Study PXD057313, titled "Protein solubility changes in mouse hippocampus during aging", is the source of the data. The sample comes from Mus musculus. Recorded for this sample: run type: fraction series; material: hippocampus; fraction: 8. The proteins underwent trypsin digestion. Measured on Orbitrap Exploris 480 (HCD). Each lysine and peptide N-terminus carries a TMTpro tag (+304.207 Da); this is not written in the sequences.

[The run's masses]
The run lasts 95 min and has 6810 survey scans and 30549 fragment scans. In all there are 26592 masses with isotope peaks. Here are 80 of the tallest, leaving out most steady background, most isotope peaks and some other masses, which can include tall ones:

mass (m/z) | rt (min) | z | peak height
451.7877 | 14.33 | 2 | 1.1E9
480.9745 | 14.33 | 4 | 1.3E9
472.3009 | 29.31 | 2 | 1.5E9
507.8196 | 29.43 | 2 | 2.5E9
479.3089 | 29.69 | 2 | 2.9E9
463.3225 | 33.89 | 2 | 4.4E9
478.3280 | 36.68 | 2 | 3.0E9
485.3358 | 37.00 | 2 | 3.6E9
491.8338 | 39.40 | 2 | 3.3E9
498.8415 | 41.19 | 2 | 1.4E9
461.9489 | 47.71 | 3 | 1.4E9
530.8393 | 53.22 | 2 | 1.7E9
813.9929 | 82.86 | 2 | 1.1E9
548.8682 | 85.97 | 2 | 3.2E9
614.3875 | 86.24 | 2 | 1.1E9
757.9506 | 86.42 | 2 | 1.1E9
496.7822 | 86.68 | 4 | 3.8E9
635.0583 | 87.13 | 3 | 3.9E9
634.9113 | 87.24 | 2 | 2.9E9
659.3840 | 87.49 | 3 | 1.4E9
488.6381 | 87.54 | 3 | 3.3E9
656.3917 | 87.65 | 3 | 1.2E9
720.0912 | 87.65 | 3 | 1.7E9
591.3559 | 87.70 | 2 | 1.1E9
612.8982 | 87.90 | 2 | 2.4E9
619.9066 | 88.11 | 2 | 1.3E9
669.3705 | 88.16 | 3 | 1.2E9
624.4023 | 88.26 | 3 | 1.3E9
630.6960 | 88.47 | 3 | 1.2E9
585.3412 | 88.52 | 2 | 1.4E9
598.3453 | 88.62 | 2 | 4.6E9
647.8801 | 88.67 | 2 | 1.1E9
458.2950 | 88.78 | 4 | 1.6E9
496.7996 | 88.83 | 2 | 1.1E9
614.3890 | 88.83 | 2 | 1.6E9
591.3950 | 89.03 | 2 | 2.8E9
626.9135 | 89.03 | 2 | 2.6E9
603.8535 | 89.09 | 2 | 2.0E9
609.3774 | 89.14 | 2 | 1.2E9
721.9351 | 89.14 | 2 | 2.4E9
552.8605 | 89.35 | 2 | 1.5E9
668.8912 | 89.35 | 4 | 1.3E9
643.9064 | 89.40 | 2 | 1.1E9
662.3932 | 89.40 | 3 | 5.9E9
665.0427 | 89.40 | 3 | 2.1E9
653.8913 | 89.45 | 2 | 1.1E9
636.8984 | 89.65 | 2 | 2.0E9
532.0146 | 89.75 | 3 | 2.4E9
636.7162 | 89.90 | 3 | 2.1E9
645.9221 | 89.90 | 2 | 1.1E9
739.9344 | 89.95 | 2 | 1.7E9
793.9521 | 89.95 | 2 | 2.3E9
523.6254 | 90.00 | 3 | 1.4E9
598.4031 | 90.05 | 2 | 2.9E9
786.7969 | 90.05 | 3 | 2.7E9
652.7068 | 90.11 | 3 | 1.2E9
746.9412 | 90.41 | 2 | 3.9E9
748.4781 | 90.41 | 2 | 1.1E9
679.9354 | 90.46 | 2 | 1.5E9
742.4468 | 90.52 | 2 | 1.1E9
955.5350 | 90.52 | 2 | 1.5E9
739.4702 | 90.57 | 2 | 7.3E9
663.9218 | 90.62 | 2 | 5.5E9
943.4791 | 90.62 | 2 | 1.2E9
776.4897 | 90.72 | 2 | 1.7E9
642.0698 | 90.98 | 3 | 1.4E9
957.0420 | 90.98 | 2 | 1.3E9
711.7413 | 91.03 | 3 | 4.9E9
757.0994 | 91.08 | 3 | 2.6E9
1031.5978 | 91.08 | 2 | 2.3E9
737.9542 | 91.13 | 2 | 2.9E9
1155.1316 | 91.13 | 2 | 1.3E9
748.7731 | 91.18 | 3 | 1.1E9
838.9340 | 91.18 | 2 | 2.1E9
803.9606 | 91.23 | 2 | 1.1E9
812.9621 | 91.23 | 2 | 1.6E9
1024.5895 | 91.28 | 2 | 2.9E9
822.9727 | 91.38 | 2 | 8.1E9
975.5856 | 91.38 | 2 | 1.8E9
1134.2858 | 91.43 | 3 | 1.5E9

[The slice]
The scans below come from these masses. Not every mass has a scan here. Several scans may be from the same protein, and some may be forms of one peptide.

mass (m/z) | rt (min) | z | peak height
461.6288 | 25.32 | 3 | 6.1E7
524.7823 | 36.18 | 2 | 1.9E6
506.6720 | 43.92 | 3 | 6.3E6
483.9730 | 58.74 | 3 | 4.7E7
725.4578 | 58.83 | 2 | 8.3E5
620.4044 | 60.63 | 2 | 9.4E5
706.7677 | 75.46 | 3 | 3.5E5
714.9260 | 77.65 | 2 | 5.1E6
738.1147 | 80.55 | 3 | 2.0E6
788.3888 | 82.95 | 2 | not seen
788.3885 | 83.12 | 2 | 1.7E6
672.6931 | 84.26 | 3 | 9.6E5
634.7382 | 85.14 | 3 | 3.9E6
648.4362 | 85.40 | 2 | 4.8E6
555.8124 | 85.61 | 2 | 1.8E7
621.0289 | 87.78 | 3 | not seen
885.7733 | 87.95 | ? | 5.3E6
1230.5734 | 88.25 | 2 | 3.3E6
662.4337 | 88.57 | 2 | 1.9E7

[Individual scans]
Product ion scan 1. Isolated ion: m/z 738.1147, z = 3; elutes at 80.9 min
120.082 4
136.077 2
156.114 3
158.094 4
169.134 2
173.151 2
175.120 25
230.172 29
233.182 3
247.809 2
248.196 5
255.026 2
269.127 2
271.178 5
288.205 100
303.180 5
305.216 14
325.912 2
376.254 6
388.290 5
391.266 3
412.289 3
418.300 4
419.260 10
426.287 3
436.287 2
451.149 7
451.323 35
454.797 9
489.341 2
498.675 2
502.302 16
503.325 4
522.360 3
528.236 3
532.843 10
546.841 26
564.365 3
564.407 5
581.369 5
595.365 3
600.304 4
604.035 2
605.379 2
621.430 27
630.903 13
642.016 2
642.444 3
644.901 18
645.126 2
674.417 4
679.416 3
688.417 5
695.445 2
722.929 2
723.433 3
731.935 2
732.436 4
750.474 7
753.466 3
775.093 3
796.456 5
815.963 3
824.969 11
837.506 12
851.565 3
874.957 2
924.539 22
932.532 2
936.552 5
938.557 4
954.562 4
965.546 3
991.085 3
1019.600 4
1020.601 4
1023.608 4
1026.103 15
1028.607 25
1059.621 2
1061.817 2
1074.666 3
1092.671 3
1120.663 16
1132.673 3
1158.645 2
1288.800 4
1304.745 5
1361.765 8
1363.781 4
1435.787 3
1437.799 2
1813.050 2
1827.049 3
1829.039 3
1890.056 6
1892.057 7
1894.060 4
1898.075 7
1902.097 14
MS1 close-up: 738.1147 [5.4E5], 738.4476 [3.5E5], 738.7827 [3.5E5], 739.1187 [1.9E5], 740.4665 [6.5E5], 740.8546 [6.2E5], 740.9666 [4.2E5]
First choice: NKGPSPVSSEGIK, probability 99%
From: Solute carrier family 12 member 5 (Slc12a5, Q91V14)
Assignments: 451.323 is y1 +K | 564.407 is y2 +I | 621.430 is y3 +G | 750.474 is y4 +E | 837.506 is y5 +S | 924.539 is y6 +S | 1023.608 is y7 +V | 1120.663 is y8 +P | 1304.745 is y10 +PS | 1361.765 is y11 +G | 419.260 is b1 +N | 851.565 is b2 +K | 426.287 is b2^2 | 454.797 is b3^2 +G | 503.325 is b4^2 +P | 1092.671 is b5 +S | 546.841 is b5^2 | 595.365 is b6^2 +P | 1288.800 is b7 +V | 644.901 is b7^2 | 688.417 is b8^2 +S | 731.935 is b9^2 +S | 796.456 is b10^2 +E | 824.969 is b11^2 +G | 1074.666 is b5-H2O | 679.416 is b8-H2O^2 | 722.929 is b9-H2O^2 | 815.963 is b11-H2O^2 | 391.266 is a1 | 732.436 is precursor-NH3^3 | 674.417 is KGPS internal | 305.216 is whole tag | 723.433 is b9-H2O^2 iso1

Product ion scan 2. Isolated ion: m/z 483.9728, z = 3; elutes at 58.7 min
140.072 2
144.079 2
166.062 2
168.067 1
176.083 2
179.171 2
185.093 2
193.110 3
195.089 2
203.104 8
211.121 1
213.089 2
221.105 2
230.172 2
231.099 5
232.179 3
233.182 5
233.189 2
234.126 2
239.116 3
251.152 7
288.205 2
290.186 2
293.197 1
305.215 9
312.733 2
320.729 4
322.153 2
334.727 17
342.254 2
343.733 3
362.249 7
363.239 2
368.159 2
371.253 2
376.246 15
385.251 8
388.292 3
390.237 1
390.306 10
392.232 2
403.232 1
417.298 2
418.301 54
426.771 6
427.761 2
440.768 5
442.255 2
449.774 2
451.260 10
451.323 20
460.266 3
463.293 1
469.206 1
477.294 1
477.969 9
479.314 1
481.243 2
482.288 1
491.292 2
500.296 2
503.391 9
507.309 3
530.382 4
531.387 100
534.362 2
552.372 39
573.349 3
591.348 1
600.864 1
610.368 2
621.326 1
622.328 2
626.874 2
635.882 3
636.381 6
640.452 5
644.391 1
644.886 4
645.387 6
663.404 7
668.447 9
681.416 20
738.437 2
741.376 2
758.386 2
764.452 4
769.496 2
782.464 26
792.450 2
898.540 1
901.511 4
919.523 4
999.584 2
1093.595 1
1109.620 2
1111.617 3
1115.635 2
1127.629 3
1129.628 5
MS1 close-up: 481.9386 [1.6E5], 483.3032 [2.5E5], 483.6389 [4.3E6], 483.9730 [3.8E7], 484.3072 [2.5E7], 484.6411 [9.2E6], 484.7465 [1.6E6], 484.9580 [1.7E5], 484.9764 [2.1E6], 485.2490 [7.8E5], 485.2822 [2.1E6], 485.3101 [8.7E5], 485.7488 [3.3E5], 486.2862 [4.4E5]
First choice: LLHTETK, probability 99%
From: Disks large-associated protein 2 (Dlgap2, Q8BJ42)
Assignments: 451.323 is y1 +K | 552.372 is y2 +T | 681.416 is y3 +E | 782.464 is y4 +T | 919.523 is y5 +H | 460.266 is y5^2 | 418.301 is b1 +L | 531.387 is b2 +L | 668.447 is b3 +H | 334.727 is b3^2 | 769.496 is b4 +T | 385.251 is b4^2 | 898.540 is b5 +E | 449.774 is b5^2 | 999.584 is b6 +T | 500.296 is b6^2 | 534.362 is y2-H2O | 663.404 is y3-H2O | 764.452 is y4-H2O | 901.511 is y5-H2O | 451.260 is y5-H2O^2 | 376.246 is b4-H2O^2 | 440.768 is b5-H2O^2 | 491.292 is b6-H2O^2 | 390.306 is a1 | 503.391 is a2 | 640.452 is a3 | 477.969 is precursor-H2O^3 | 203.104 is TE-CO internal | 211.121 is HT-CO internal | 213.089 is TE-H2O internal | 221.105 is HT-H2O internal | 231.099 is TE internal | 239.116 is HT internal | 251.152 is LH internal | 368.159 is HTE internal | 469.206 is HTET internal | 481.243 is LHTE internal | 305.215 is whole tag

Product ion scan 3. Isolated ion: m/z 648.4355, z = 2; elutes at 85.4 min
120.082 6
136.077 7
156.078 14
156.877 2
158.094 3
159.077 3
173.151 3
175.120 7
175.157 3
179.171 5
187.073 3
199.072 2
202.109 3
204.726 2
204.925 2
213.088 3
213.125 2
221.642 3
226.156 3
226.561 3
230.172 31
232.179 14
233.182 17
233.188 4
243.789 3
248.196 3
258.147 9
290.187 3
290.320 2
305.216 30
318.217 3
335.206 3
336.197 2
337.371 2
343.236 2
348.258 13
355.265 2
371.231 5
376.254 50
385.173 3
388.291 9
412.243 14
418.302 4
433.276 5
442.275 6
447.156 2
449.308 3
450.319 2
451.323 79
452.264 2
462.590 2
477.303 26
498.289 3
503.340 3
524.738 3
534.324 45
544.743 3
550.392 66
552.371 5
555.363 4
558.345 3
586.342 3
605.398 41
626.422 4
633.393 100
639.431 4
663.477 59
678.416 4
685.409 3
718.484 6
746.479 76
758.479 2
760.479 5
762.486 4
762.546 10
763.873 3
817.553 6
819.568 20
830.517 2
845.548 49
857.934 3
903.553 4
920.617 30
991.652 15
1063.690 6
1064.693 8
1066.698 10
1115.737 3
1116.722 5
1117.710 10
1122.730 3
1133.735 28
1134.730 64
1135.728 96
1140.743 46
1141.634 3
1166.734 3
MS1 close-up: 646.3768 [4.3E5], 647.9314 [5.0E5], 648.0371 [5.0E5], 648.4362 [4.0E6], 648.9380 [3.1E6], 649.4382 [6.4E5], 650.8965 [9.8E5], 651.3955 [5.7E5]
First choice: ATGVIVK, probability 99%
From: Multiple PDZ domain protein (Mpdz, Q8VBX6)
Assignments: 451.323 is y1 +K | 550.392 is y2 +V | 663.477 is y3 +I | 762.546 is y4 +V | 819.568 is y5 +G | 920.617 is y6 +T | 376.254 is b1 +A | 477.303 is b2 +T | 534.324 is b3 +G | 633.393 is b4 +V | 746.479 is b5 +I | 845.548 is b6 +V | 348.258 is a1 | 449.308 is a2 | 605.398 is a4 | 718.484 is a5 | 817.553 is a6 | 639.431 is precursor-H2O^2 | 159.077 is TG internal | 258.147 is TGV internal | 371.231 is TGVI internal | 305.216 is whole tag

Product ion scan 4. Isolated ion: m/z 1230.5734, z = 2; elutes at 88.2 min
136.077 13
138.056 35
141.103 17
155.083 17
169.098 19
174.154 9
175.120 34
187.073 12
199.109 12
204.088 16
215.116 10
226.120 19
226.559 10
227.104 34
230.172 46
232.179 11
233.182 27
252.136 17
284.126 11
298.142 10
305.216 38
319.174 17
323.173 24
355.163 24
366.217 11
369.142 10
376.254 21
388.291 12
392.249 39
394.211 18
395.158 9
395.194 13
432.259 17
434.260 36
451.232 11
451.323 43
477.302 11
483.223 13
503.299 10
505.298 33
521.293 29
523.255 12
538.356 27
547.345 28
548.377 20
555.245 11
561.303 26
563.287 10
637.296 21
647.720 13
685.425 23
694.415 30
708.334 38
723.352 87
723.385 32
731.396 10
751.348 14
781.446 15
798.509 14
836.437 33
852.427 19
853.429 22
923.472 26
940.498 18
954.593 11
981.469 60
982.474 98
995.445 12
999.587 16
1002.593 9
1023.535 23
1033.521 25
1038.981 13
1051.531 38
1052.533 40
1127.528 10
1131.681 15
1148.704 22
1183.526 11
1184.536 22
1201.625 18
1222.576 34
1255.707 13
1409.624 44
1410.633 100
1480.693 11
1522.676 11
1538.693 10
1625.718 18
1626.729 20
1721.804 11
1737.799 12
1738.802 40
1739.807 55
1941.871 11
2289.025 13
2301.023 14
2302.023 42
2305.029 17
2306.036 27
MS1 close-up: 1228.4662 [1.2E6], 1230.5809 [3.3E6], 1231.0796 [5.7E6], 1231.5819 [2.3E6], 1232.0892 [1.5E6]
First choice: SESDLSQPESDEEGYALSGR, probability 90%
From: HECT-type E3 ubiquitin transferase (Herc1, E9PZP8)
Assignments: 175.120 is y1 +R | 319.174 is y3 +SG | 432.259 is y4 +L | 503.299 is y5 +A | 723.385 is y7 +GY | 852.427 is y8 +E | 981.469 is y9 +E | 1183.526 is y11 +SD | 1409.624 is y13 +PE | 1737.799 is y16 +LSQ | 392.249 is b1 +S | 521.293 is b2 +E | 723.352 is b4 +SD | 836.437 is b5 +L | 923.472 is b6 +S | 1051.531 is b7 +Q | 215.116 is y2-NH3 | 1033.521 is b7-H2O | 1023.535 is a7 | 355.163 is QPE internal | 136.077 is Y immonium | 305.216 is whole tag | 1052.533 is b7 iso1

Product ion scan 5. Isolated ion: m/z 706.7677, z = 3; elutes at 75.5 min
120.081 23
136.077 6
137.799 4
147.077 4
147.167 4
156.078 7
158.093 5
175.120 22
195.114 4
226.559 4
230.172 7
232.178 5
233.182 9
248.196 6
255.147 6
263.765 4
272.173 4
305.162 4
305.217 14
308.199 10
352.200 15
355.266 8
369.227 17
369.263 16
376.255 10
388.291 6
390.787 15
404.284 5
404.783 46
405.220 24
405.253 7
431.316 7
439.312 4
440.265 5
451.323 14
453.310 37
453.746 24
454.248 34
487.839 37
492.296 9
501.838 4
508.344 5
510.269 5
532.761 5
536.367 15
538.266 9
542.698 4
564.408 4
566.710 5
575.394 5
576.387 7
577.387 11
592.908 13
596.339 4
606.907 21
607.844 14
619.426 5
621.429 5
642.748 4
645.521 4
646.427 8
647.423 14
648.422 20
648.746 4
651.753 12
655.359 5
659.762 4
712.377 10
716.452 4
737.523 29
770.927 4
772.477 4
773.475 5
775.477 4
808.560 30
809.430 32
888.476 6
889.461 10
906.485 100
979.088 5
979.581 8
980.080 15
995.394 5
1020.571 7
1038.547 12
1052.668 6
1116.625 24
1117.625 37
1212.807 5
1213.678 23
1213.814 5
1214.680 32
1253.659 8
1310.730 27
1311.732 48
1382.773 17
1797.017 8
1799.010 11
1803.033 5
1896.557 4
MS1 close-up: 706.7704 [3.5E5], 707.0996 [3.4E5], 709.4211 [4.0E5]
First choice: KAPPPIPPGSQAPPR, probability 99%
From: Disks large-associated protein 3 (Dlgap3, Q6PFD5)
Assignments: 175.120 is y1 +R | 272.173 is y2 +P | 369.227 is y3 +P | 440.265 is y4 +A | 655.359 is y6 +SQ | 712.377 is y7 +G | 809.430 is y8 +P | 405.220 is y8^2 | 906.485 is y9 +P | 453.746 is y9^2 | 1116.625 is y11 +PI | 1213.678 is y12 +P | 1310.730 is y13 +P | 737.523 is b1 +K | 369.263 is b1^2 | 808.560 is b2 +A | 404.783 is b2^2 | 453.310 is b3^2 +P | 501.838 is b4^2 +P | 1212.807 is b6 +PI | 606.907 is b6^2 | 158.093 is y1-NH3 | 255.147 is y2-NH3 | 352.200 is y3-NH3 | 888.476 is y9-H2O | 889.461 is y9-NH3 | 646.427 is b7-H2O^2 | 195.114 is PP internal | 308.199 is PPI internal | 405.253 is PPPI internal | 538.266 is PPGSQA internal | 305.217 is whole tag | 1213.814 is b6 iso1 | 1214.680 is y12 iso1

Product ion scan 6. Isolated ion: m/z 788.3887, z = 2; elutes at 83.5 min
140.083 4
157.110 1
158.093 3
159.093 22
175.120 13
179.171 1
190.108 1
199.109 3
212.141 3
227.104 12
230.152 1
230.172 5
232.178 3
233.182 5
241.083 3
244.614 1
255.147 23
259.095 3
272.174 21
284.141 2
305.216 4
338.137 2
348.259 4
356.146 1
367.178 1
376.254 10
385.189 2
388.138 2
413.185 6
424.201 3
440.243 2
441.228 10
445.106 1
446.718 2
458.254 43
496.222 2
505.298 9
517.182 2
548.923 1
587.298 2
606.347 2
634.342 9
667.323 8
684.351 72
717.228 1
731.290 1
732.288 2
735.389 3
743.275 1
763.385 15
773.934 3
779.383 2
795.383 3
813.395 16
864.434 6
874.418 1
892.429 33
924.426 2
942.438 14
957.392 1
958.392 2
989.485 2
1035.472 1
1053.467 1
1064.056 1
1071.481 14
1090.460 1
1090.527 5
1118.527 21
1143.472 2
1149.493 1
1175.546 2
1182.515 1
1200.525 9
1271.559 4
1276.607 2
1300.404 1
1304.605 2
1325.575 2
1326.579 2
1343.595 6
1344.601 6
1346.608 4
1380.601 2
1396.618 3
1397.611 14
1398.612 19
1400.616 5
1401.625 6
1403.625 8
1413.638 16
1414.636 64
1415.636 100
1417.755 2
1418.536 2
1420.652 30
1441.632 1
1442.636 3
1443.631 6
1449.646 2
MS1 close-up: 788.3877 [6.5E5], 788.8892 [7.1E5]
First choice: AEEEEPEWPR, probability 99%
From: Rab effector MyRIP (Myrip, Q8K3I4)
Assignments: 175.120 is y1 +R | 272.174 is y2 +P | 458.254 is y3 +W | 587.298 is y4 +E | 684.351 is y5 +P | 813.395 is y6 +E | 942.438 is y7 +E | 1071.481 is y8 +E | 1200.525 is y9 +E | 376.254 is b1 +A | 505.298 is b2 +E | 634.342 is b3 +E | 763.385 is b4 +E | 892.429 is b5 +E | 989.485 is b6 +P | 1118.527 is b7 +E | 1304.605 is b8 +W | 157.110 is y1-H2O | 158.093 is y1-NH3 | 255.147 is y2-NH3 | 440.243 is y3-H2O | 441.228 is y3-NH3 | 667.323 is y5-NH3 | 795.383 is y6-H2O | 924.426 is y7-H2O | 1053.467 is y8-H2O | 1182.515 is y9-H2O | 874.418 is b5-H2O | 348.259 is a1 | 606.347 is a3 | 735.389 is a4 | 864.434 is a5 | 1090.527 is a7 | 1276.607 is a8 | 779.383 is precursor-H2O^2 | 199.109 is EP-CO internal | 227.104 is EP internal | 241.083 is EE-H2O internal | 259.095 is EE internal | 284.141 is WP internal | 338.137 is EEP-H2O internal | 356.146 is EEP internal | 388.138 is EEE internal | 413.185 is PEW internal | 517.182 is EEEE internal | 159.093 is W immonium | 305.216 is whole tag

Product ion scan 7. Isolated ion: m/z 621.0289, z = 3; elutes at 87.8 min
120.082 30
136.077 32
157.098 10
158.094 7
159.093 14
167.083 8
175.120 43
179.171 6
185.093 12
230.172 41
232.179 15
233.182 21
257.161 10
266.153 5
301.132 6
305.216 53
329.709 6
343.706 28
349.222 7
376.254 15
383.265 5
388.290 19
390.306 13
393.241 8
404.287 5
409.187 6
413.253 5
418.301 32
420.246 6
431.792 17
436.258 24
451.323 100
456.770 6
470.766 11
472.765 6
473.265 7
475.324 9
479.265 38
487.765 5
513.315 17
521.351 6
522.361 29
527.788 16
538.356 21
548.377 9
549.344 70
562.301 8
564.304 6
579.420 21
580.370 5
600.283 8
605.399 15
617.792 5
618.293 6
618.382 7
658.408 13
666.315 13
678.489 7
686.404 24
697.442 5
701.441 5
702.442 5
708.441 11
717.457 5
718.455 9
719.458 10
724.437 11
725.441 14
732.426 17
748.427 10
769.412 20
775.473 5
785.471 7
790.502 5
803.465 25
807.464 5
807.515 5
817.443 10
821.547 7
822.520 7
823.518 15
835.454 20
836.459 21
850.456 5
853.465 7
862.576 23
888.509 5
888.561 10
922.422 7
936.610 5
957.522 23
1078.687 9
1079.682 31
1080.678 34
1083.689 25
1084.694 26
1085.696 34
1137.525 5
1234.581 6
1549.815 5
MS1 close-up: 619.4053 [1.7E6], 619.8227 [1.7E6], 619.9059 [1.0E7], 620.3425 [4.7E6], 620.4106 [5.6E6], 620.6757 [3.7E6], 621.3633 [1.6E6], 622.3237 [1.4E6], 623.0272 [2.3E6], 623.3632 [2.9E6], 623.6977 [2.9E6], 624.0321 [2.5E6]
First choice: LAENAHNVWAK, probability 99%
From: Ryanodine receptor 3 (Ryr3, A2AGL3)
Assignments: 451.323 is y1 +K | 522.361 is y2 +A | 708.441 is y3 +W | 807.515 is y4 +V | 418.301 is b1 +L | 618.382 is b3 +AE | 732.426 is b4 +N | 803.465 is b5 +A | 470.766 is b6^2 +H | 527.788 is b7^2 +N | 390.306 is a1 | 775.473 is a5 | 159.093 is W immonium | 305.216 is whole tag

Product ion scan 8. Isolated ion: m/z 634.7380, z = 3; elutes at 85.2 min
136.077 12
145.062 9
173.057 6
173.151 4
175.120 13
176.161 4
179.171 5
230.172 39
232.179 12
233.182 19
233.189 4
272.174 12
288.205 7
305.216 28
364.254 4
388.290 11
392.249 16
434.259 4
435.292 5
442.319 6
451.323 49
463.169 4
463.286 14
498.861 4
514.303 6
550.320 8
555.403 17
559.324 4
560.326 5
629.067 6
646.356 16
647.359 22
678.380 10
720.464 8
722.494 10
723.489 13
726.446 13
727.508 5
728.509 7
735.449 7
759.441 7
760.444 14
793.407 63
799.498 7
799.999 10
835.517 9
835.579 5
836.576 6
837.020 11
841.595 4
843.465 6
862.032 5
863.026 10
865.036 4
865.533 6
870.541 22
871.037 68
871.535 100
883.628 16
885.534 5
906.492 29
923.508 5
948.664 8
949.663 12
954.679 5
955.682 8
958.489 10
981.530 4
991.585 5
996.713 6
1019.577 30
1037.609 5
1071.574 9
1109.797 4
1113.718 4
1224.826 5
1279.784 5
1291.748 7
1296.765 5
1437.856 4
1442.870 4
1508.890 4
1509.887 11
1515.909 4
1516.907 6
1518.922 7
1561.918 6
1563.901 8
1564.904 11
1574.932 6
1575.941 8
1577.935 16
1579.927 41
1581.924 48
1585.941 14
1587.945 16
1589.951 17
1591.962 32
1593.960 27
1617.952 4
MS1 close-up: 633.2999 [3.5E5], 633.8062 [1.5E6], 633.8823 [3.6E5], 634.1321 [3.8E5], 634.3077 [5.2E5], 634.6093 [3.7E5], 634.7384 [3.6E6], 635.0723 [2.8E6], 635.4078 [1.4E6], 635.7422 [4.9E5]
First choice: SASQDLIKK, probability 99%
From: LIM and calponin homology domains-containing protein 1 (Limch1, Q3UH68)
Assignments: 451.323 is y1 +K | 883.628 is y2 +K | 442.319 is y2^2 | 996.713 is y3 +I | 498.861 is y3^2 | 1109.797 is y4 +L | 555.403 is y4^2 | 1224.826 is y5 +D | 720.464 is y7^2 +SQ | 392.249 is b1 +S | 463.286 is b2 +A | 550.320 is b3 +S | 678.380 is b4 +Q | 793.407 is b5 +D | 906.492 is b6 +L | 1019.577 is b7 +I | 726.446 is b8^2 +K | 364.254 is a1 | 435.292 is a2 | 991.585 is a7 | 629.067 is precursor-NH3^3 | 305.216 is whole tag

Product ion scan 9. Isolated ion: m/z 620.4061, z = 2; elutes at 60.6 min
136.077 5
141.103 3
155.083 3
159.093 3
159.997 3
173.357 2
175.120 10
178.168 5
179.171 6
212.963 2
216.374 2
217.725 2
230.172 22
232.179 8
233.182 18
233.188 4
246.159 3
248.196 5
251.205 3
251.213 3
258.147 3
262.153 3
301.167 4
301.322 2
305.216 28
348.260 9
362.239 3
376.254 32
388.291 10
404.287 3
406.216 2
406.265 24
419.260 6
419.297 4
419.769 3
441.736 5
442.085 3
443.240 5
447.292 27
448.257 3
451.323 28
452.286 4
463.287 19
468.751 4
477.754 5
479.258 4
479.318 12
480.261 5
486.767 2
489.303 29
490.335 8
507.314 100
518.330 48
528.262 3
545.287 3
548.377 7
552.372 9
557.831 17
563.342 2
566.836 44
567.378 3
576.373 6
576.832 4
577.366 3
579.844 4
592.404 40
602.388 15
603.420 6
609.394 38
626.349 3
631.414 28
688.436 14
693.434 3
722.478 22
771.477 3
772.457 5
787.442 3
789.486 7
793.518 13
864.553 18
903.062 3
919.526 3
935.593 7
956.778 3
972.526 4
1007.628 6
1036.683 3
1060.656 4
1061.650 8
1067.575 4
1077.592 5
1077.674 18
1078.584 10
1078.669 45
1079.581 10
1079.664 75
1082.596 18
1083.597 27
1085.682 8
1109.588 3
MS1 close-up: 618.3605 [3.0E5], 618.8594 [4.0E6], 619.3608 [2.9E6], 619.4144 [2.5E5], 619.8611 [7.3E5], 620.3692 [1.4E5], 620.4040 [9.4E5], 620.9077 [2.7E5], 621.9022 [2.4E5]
First choice: AAALGTK, probability 99%
From: Replication factor C subunit 1 (Rfc1, P35601)
Assignments: 451.323 is y1 +K | 552.372 is y2 +T | 609.394 is y3 +G | 722.478 is y4 +L | 793.518 is y5 +A | 864.553 is y6 +A | 376.254 is b1 +A | 447.292 is b2 +A | 518.330 is b3 +A | 631.414 is b4 +L | 688.436 is b5 +G | 789.486 is b6 +T | 771.477 is b6-H2O | 348.260 is a1 | 419.297 is a2 | 490.335 is a3 | 603.420 is a4 | 305.216 is whole tag

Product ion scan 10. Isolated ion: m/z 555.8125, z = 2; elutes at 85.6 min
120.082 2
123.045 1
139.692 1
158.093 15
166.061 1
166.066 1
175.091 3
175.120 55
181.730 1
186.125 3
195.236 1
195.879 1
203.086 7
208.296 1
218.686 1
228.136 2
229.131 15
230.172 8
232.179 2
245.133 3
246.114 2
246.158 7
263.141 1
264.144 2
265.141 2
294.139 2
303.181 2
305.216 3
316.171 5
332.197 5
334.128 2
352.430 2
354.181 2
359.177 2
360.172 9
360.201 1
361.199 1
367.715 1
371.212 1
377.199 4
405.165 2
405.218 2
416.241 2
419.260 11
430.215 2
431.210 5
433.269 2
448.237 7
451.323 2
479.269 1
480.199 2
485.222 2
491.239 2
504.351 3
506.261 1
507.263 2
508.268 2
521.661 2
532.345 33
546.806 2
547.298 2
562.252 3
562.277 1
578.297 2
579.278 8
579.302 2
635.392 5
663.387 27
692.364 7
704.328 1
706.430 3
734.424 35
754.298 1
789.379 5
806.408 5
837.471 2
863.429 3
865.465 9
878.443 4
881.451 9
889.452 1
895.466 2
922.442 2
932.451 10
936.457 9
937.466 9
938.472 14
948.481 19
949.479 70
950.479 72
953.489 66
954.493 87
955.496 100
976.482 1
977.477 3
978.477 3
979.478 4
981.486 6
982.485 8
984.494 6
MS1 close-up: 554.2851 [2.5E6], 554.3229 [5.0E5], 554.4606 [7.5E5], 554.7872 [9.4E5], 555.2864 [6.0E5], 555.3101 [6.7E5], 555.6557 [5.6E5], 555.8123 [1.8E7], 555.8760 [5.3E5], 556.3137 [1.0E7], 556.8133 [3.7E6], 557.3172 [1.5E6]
First choice: NLMAMAR, probability 99%
From: Synaptic vesicle membrane protein VAT-1 homolog (Vat1, Q62465)
Assignments: 175.120 is y1 +R | 246.158 is y2 +A | 377.199 is y3 +M | 448.237 is y4 +A | 579.278 is y5 +M | 692.364 is y6 +L | 419.260 is b1 +N | 532.345 is b2 +L | 663.387 is b3 +M | 734.424 is b4 +A | 865.465 is b5 +M | 158.093 is y1-NH3 | 229.131 is y2-NH3 | 360.172 is y3-NH3 | 431.210 is y4-NH3 | 562.252 is y5-NH3 | 504.351 is a2 | 635.392 is a3 | 706.430 is a4 | 837.471 is a5 | 546.806 is precursor-H2O^2 | 547.298 is precursor-NH3^2 | 316.171 is LMA internal | 334.128 is MAM internal | 405.165 is MAMA internal | 305.216 is whole tag

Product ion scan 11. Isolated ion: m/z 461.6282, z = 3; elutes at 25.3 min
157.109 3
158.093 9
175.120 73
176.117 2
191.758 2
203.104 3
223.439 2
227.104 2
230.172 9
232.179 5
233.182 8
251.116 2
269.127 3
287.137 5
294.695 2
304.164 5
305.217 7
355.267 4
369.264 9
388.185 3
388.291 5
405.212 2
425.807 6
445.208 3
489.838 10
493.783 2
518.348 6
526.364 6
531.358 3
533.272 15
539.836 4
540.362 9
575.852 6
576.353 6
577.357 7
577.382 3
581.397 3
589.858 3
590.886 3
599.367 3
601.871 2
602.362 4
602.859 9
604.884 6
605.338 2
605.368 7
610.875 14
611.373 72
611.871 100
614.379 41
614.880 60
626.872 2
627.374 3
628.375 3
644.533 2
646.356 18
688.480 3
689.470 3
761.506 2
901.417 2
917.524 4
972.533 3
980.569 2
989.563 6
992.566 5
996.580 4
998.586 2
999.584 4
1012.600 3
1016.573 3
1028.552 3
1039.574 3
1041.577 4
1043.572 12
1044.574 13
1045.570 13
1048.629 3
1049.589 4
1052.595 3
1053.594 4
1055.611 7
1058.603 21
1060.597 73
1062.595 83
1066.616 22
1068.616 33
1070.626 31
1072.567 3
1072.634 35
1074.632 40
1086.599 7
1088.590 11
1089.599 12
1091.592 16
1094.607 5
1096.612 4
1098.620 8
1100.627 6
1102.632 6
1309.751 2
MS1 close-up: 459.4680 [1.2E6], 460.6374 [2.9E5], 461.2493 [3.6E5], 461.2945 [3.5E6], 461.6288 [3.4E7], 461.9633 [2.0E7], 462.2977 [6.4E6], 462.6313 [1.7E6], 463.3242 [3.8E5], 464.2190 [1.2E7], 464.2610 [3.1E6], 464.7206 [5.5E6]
First choice: KLAGTER, probability 98%
From: Spectrin beta chain (Sptbn2, Q68FG2)
Assignments: 175.120 is y1 +R | 304.164 is y2 +E | 405.212 is y3 +T | 533.272 is y5 +AG | 646.356 is y6 +L | 369.264 is b1^2 +K | 425.807 is b2^2 +L | 489.838 is b4^2 +AG | 540.362 is b5^2 +T | 604.884 is b6^2 +E | 157.109 is y1-H2O | 158.093 is y1-NH3 | 287.137 is y2-NH3 | 388.185 is y3-NH3 | 445.208 is y4-NH3 | 531.358 is b5-H2O^2 | 305.217 is whole tag

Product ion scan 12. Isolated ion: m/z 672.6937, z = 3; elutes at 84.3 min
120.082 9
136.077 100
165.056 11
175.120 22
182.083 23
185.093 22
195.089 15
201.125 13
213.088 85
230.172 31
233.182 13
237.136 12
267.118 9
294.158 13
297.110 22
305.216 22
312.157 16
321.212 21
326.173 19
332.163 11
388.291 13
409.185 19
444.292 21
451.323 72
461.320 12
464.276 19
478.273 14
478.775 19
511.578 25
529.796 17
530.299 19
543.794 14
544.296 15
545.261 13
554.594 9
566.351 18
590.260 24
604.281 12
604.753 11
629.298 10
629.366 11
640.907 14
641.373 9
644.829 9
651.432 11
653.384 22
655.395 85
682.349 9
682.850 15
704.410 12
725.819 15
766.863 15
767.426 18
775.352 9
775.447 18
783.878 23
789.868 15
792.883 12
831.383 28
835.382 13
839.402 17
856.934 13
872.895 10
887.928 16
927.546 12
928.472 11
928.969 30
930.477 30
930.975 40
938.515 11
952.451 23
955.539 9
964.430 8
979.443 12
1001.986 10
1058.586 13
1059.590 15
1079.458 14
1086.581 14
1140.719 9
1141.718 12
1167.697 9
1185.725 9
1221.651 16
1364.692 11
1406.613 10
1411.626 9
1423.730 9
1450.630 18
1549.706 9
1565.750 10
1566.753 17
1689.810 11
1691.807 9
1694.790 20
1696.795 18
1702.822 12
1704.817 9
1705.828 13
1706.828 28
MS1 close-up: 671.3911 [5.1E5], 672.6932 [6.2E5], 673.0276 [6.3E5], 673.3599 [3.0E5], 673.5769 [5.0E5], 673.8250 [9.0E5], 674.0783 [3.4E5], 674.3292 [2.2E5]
First choice: RPYAYMYNSDK, probability 99%
From: Kinesin-like protein KIF1A (Kif1a, P33173)
Assignments: 451.323 is y1 +K | 566.351 is y2 +D | 653.384 is y3 +S | 767.426 is y4 +N | 461.320 is b1 +R | 955.539 is b5 | 478.273 is b5^2 | 1086.581 is b6 +M | 543.794 is b6^2 | 682.349 is b8^2 +YN | 1565.750 is b10 +SD | 704.410 is b3-NH3 | 775.447 is b4-NH3 | 938.515 is b5-NH3 | 927.546 is a5 | 1058.586 is a6 | 332.163 is PYA internal | 136.077 is Y immonium | 305.216 is whole tag | 544.296 is b6^2 iso1 | 682.850 is b8^2 iso1 | 1059.590 is a6 iso1 | 1566.753 is b10 iso1

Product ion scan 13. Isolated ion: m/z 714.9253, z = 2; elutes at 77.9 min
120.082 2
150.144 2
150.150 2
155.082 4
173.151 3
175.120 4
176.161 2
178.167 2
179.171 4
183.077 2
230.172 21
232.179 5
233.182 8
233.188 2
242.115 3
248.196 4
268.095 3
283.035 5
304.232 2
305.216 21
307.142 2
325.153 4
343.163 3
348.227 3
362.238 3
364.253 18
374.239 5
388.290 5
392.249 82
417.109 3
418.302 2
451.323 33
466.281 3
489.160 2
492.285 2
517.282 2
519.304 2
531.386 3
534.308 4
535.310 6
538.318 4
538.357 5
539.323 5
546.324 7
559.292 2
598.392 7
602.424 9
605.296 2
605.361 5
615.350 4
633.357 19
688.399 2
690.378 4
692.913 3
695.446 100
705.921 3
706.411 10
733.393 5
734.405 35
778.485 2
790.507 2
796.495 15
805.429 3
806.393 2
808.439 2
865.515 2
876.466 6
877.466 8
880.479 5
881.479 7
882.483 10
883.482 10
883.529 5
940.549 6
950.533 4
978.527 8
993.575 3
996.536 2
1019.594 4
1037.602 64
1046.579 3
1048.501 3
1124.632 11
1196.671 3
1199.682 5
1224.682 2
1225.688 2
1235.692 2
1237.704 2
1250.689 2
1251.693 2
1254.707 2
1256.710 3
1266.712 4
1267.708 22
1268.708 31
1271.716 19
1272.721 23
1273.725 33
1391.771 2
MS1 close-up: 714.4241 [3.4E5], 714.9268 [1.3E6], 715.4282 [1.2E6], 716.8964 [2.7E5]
First choice: SPGSTPFK, probability 99%
From: LIM and calponin homology domains-containing protein 1 (Limch1, Q3UH68)
Assignments: 451.323 is y1 +K | 598.392 is y2 +F | 695.446 is y3 +P | 796.495 is y4 +T | 883.529 is y5 +S | 940.549 is y6 +G | 1037.602 is y7 +P | 519.304 is y7^2 | 392.249 is b1 +S | 546.324 is b3 +PG | 633.357 is b4 +S | 734.405 is b5 +T | 978.527 is b7 +PF | 778.485 is y4-H2O | 865.515 is y5-H2O | 1019.594 is y7-H2O | 615.350 is b4-H2O | 364.253 is a1 | 605.361 is a4 | 950.533 is a7 | 705.921 is precursor-H2O^2 | 706.411 is precursor-NH3^2 | 155.082 is PG internal | 242.115 is PGS internal | 343.163 is PGST internal | 120.082 is F immonium | 305.216 is whole tag

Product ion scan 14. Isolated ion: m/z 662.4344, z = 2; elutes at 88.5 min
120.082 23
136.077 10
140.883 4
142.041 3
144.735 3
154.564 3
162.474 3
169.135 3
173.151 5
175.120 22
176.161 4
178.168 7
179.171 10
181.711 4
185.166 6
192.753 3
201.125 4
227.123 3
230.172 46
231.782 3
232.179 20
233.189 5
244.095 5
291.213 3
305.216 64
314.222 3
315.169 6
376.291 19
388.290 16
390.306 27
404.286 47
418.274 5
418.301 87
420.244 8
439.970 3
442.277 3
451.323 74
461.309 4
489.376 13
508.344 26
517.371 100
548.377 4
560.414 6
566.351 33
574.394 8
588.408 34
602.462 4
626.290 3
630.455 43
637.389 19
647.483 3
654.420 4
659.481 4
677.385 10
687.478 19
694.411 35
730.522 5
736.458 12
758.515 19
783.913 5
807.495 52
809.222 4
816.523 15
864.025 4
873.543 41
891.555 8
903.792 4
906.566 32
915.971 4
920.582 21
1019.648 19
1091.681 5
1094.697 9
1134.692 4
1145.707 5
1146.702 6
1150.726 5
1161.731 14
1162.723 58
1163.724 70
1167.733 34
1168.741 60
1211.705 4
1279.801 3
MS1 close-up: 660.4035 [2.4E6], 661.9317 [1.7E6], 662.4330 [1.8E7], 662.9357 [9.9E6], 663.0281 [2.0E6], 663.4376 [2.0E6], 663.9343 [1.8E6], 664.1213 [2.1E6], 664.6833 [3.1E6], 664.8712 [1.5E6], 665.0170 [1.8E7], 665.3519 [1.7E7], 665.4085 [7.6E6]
First choice: VLAVEGK, probability 99%
From: Spectrin beta chain, erythrocytic (Sptb, P15508)
Assignments: 451.323 is y1 +K | 508.344 is y2 +G | 637.389 is y3 +E | 736.458 is y4 +V | 807.495 is y5 +A | 920.582 is y6 +L | 404.286 is b1 +V | 517.371 is b2 +L | 588.408 is b3 +A | 687.478 is b4 +V | 816.523 is b5 +E | 873.543 is b6 +G | 376.291 is a1 | 489.376 is a2 | 560.414 is a3 | 659.481 is a4 | 305.216 is whole tag

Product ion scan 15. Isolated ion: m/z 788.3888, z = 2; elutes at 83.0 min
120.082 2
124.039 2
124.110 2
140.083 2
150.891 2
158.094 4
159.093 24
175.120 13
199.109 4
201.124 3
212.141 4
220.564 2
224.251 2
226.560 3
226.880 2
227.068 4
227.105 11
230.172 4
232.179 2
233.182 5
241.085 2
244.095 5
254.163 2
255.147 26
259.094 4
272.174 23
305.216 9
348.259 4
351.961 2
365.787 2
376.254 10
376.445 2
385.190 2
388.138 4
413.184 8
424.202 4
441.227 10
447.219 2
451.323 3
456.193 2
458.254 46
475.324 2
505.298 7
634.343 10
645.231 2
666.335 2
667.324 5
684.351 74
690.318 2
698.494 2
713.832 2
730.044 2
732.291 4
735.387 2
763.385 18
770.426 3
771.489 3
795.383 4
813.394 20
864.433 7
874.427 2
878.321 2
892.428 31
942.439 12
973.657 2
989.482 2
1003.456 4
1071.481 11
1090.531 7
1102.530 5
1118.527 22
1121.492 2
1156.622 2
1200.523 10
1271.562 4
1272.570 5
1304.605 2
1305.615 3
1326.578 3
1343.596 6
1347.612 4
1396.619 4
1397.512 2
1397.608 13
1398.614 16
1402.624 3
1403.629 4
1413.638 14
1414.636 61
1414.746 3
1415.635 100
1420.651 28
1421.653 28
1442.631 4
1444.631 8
The same precursor as scan 6. The peaks in common include scan 6's y1, y2, y3, y5, y6, y7, y8 and y9.
First choice: AEEEEPEWPR, probability 99%
From: Rab effector MyRIP (Myrip, Q8K3I4)
Assignments: 175.120 is y1 +R | 272.174 is y2 +P | 458.254 is y3 +W | 684.351 is y5 +PE | 813.394 is y6 +E | 942.439 is y7 +E | 1071.481 is y8 +E | 1200.523 is y9 +E | 376.254 is b1 +A | 505.298 is b2 +E | 634.343 is b3 +E | 763.385 is b4 +E | 892.428 is b5 +E | 989.482 is b6 +P | 1118.527 is b7 +E | 1304.605 is b8 +W | 158.094 is y1-NH3 | 254.163 is y2-H2O | 255.147 is y2-NH3 | 441.227 is y3-NH3 | 666.335 is y5-H2O | 667.324 is y5-NH3 | 795.383 is y6-H2O | 348.259 is a1 | 735.387 is a4 | 864.433 is a5 | 1090.531 is a7 | 199.109 is EP-CO internal | 227.105 is EP internal | 241.085 is EE-H2O internal | 259.094 is EE internal | 388.138 is EEE internal | 413.184 is PEW internal | 159.093 is W immonium | 305.216 is whole tag | 1305.615 is b8 iso1

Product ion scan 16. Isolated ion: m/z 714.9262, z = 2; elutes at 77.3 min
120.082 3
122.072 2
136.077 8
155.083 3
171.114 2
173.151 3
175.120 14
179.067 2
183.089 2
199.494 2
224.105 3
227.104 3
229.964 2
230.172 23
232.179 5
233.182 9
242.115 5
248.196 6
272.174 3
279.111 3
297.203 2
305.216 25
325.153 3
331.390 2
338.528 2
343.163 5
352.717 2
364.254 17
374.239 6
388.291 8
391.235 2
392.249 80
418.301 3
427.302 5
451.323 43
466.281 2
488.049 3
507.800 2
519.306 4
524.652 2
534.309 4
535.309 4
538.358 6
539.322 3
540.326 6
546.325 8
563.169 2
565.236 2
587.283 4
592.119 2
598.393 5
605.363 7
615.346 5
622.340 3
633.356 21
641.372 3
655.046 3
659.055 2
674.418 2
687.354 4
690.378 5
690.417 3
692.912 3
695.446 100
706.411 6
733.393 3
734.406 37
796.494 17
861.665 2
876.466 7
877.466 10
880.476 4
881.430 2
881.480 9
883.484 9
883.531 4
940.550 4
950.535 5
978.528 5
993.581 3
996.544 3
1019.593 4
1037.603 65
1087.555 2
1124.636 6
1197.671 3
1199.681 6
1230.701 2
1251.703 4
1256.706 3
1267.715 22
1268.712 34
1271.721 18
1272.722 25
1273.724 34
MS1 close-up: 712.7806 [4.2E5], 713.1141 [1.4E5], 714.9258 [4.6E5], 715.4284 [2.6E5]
The same precursor as scan 13. Shared peaks include scan 13's y1, y2, y3, y4, y5, y6, y7 and y7^2.
First choice: SPGSTPFK, probability 99%
From: LIM and calponin homology domains-containing protein 1 (Limch1, Q3UH68)
Assignments: 451.323 is y1 +K | 598.393 is y2 +F | 695.446 is y3 +P | 796.494 is y4 +T | 883.531 is y5 +S | 940.550 is y6 +G | 1037.603 is y7 +P | 519.306 is y7^2 | 392.249 is b1 +S | 546.325 is b3 +PG | 633.356 is b4 +S | 734.406 is b5 +T | 978.528 is b7 +PF | 1019.593 is y7-H2O | 615.346 is b4-H2O | 364.254 is a1 | 605.363 is a4 | 950.535 is a7 | 706.411 is precursor-NH3^2 | 155.083 is PG internal | 224.105 is PGS-H2O internal | 242.115 is PGS internal | 343.163 is PGST internal | 587.283 is PGSTPF internal | 120.082 is F immonium | 305.216 is whole tag

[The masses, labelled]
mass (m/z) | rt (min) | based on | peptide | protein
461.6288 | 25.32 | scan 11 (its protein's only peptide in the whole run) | KLAGTER | Sptbn2 (rests on one peptide)
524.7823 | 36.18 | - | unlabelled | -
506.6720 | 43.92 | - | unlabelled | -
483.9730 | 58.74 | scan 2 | LLHTETK | Dlgap2
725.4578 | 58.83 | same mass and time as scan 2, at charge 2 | LLHTETK | Dlgap2
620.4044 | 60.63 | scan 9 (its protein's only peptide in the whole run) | AAALGTK | Rfc1 (rests on one peptide)
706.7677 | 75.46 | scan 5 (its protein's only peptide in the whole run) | KAPPPIPPGSQAPPR | Dlgap3 (rests on one peptide)
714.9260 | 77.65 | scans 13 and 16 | SPGSTPFK | Limch1
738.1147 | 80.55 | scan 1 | NKGPSPVSSEGIK | Slc12a5
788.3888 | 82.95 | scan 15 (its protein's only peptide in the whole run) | AEEEEPEWPR | Myrip (rests on one peptide)
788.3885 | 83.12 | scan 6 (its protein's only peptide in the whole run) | AEEEEPEWPR | Myrip (rests on one peptide)
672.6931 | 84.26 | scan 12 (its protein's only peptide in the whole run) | RPYAYMYNSDK | Kif1a (rests on one peptide)
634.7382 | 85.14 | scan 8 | SASQDLIKK | Limch1
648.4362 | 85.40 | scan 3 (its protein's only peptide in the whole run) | ATGVIVK | Mpdz (rests on one peptide)
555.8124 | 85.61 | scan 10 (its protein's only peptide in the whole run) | NLMAMAR | Vat1 (rests on one peptide)
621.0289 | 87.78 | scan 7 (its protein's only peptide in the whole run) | LAENAHNVWAK | Ryr3 (rests on one peptide)
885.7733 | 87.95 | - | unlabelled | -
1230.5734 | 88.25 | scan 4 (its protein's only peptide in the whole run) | SESDLSQPESDEEGYALSGR | Herc1 (rests on one peptide)
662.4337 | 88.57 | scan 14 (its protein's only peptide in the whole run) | VLAVEGK | Sptb (rests on one peptide)

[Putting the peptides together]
- Scans 8, 13 and 16: 2 peptides of LIM and calponin homology domains-containing protein 1 (Limch1, Q3UH68). These scans cover residues 377-385 and 757-764 of its 1057 residues.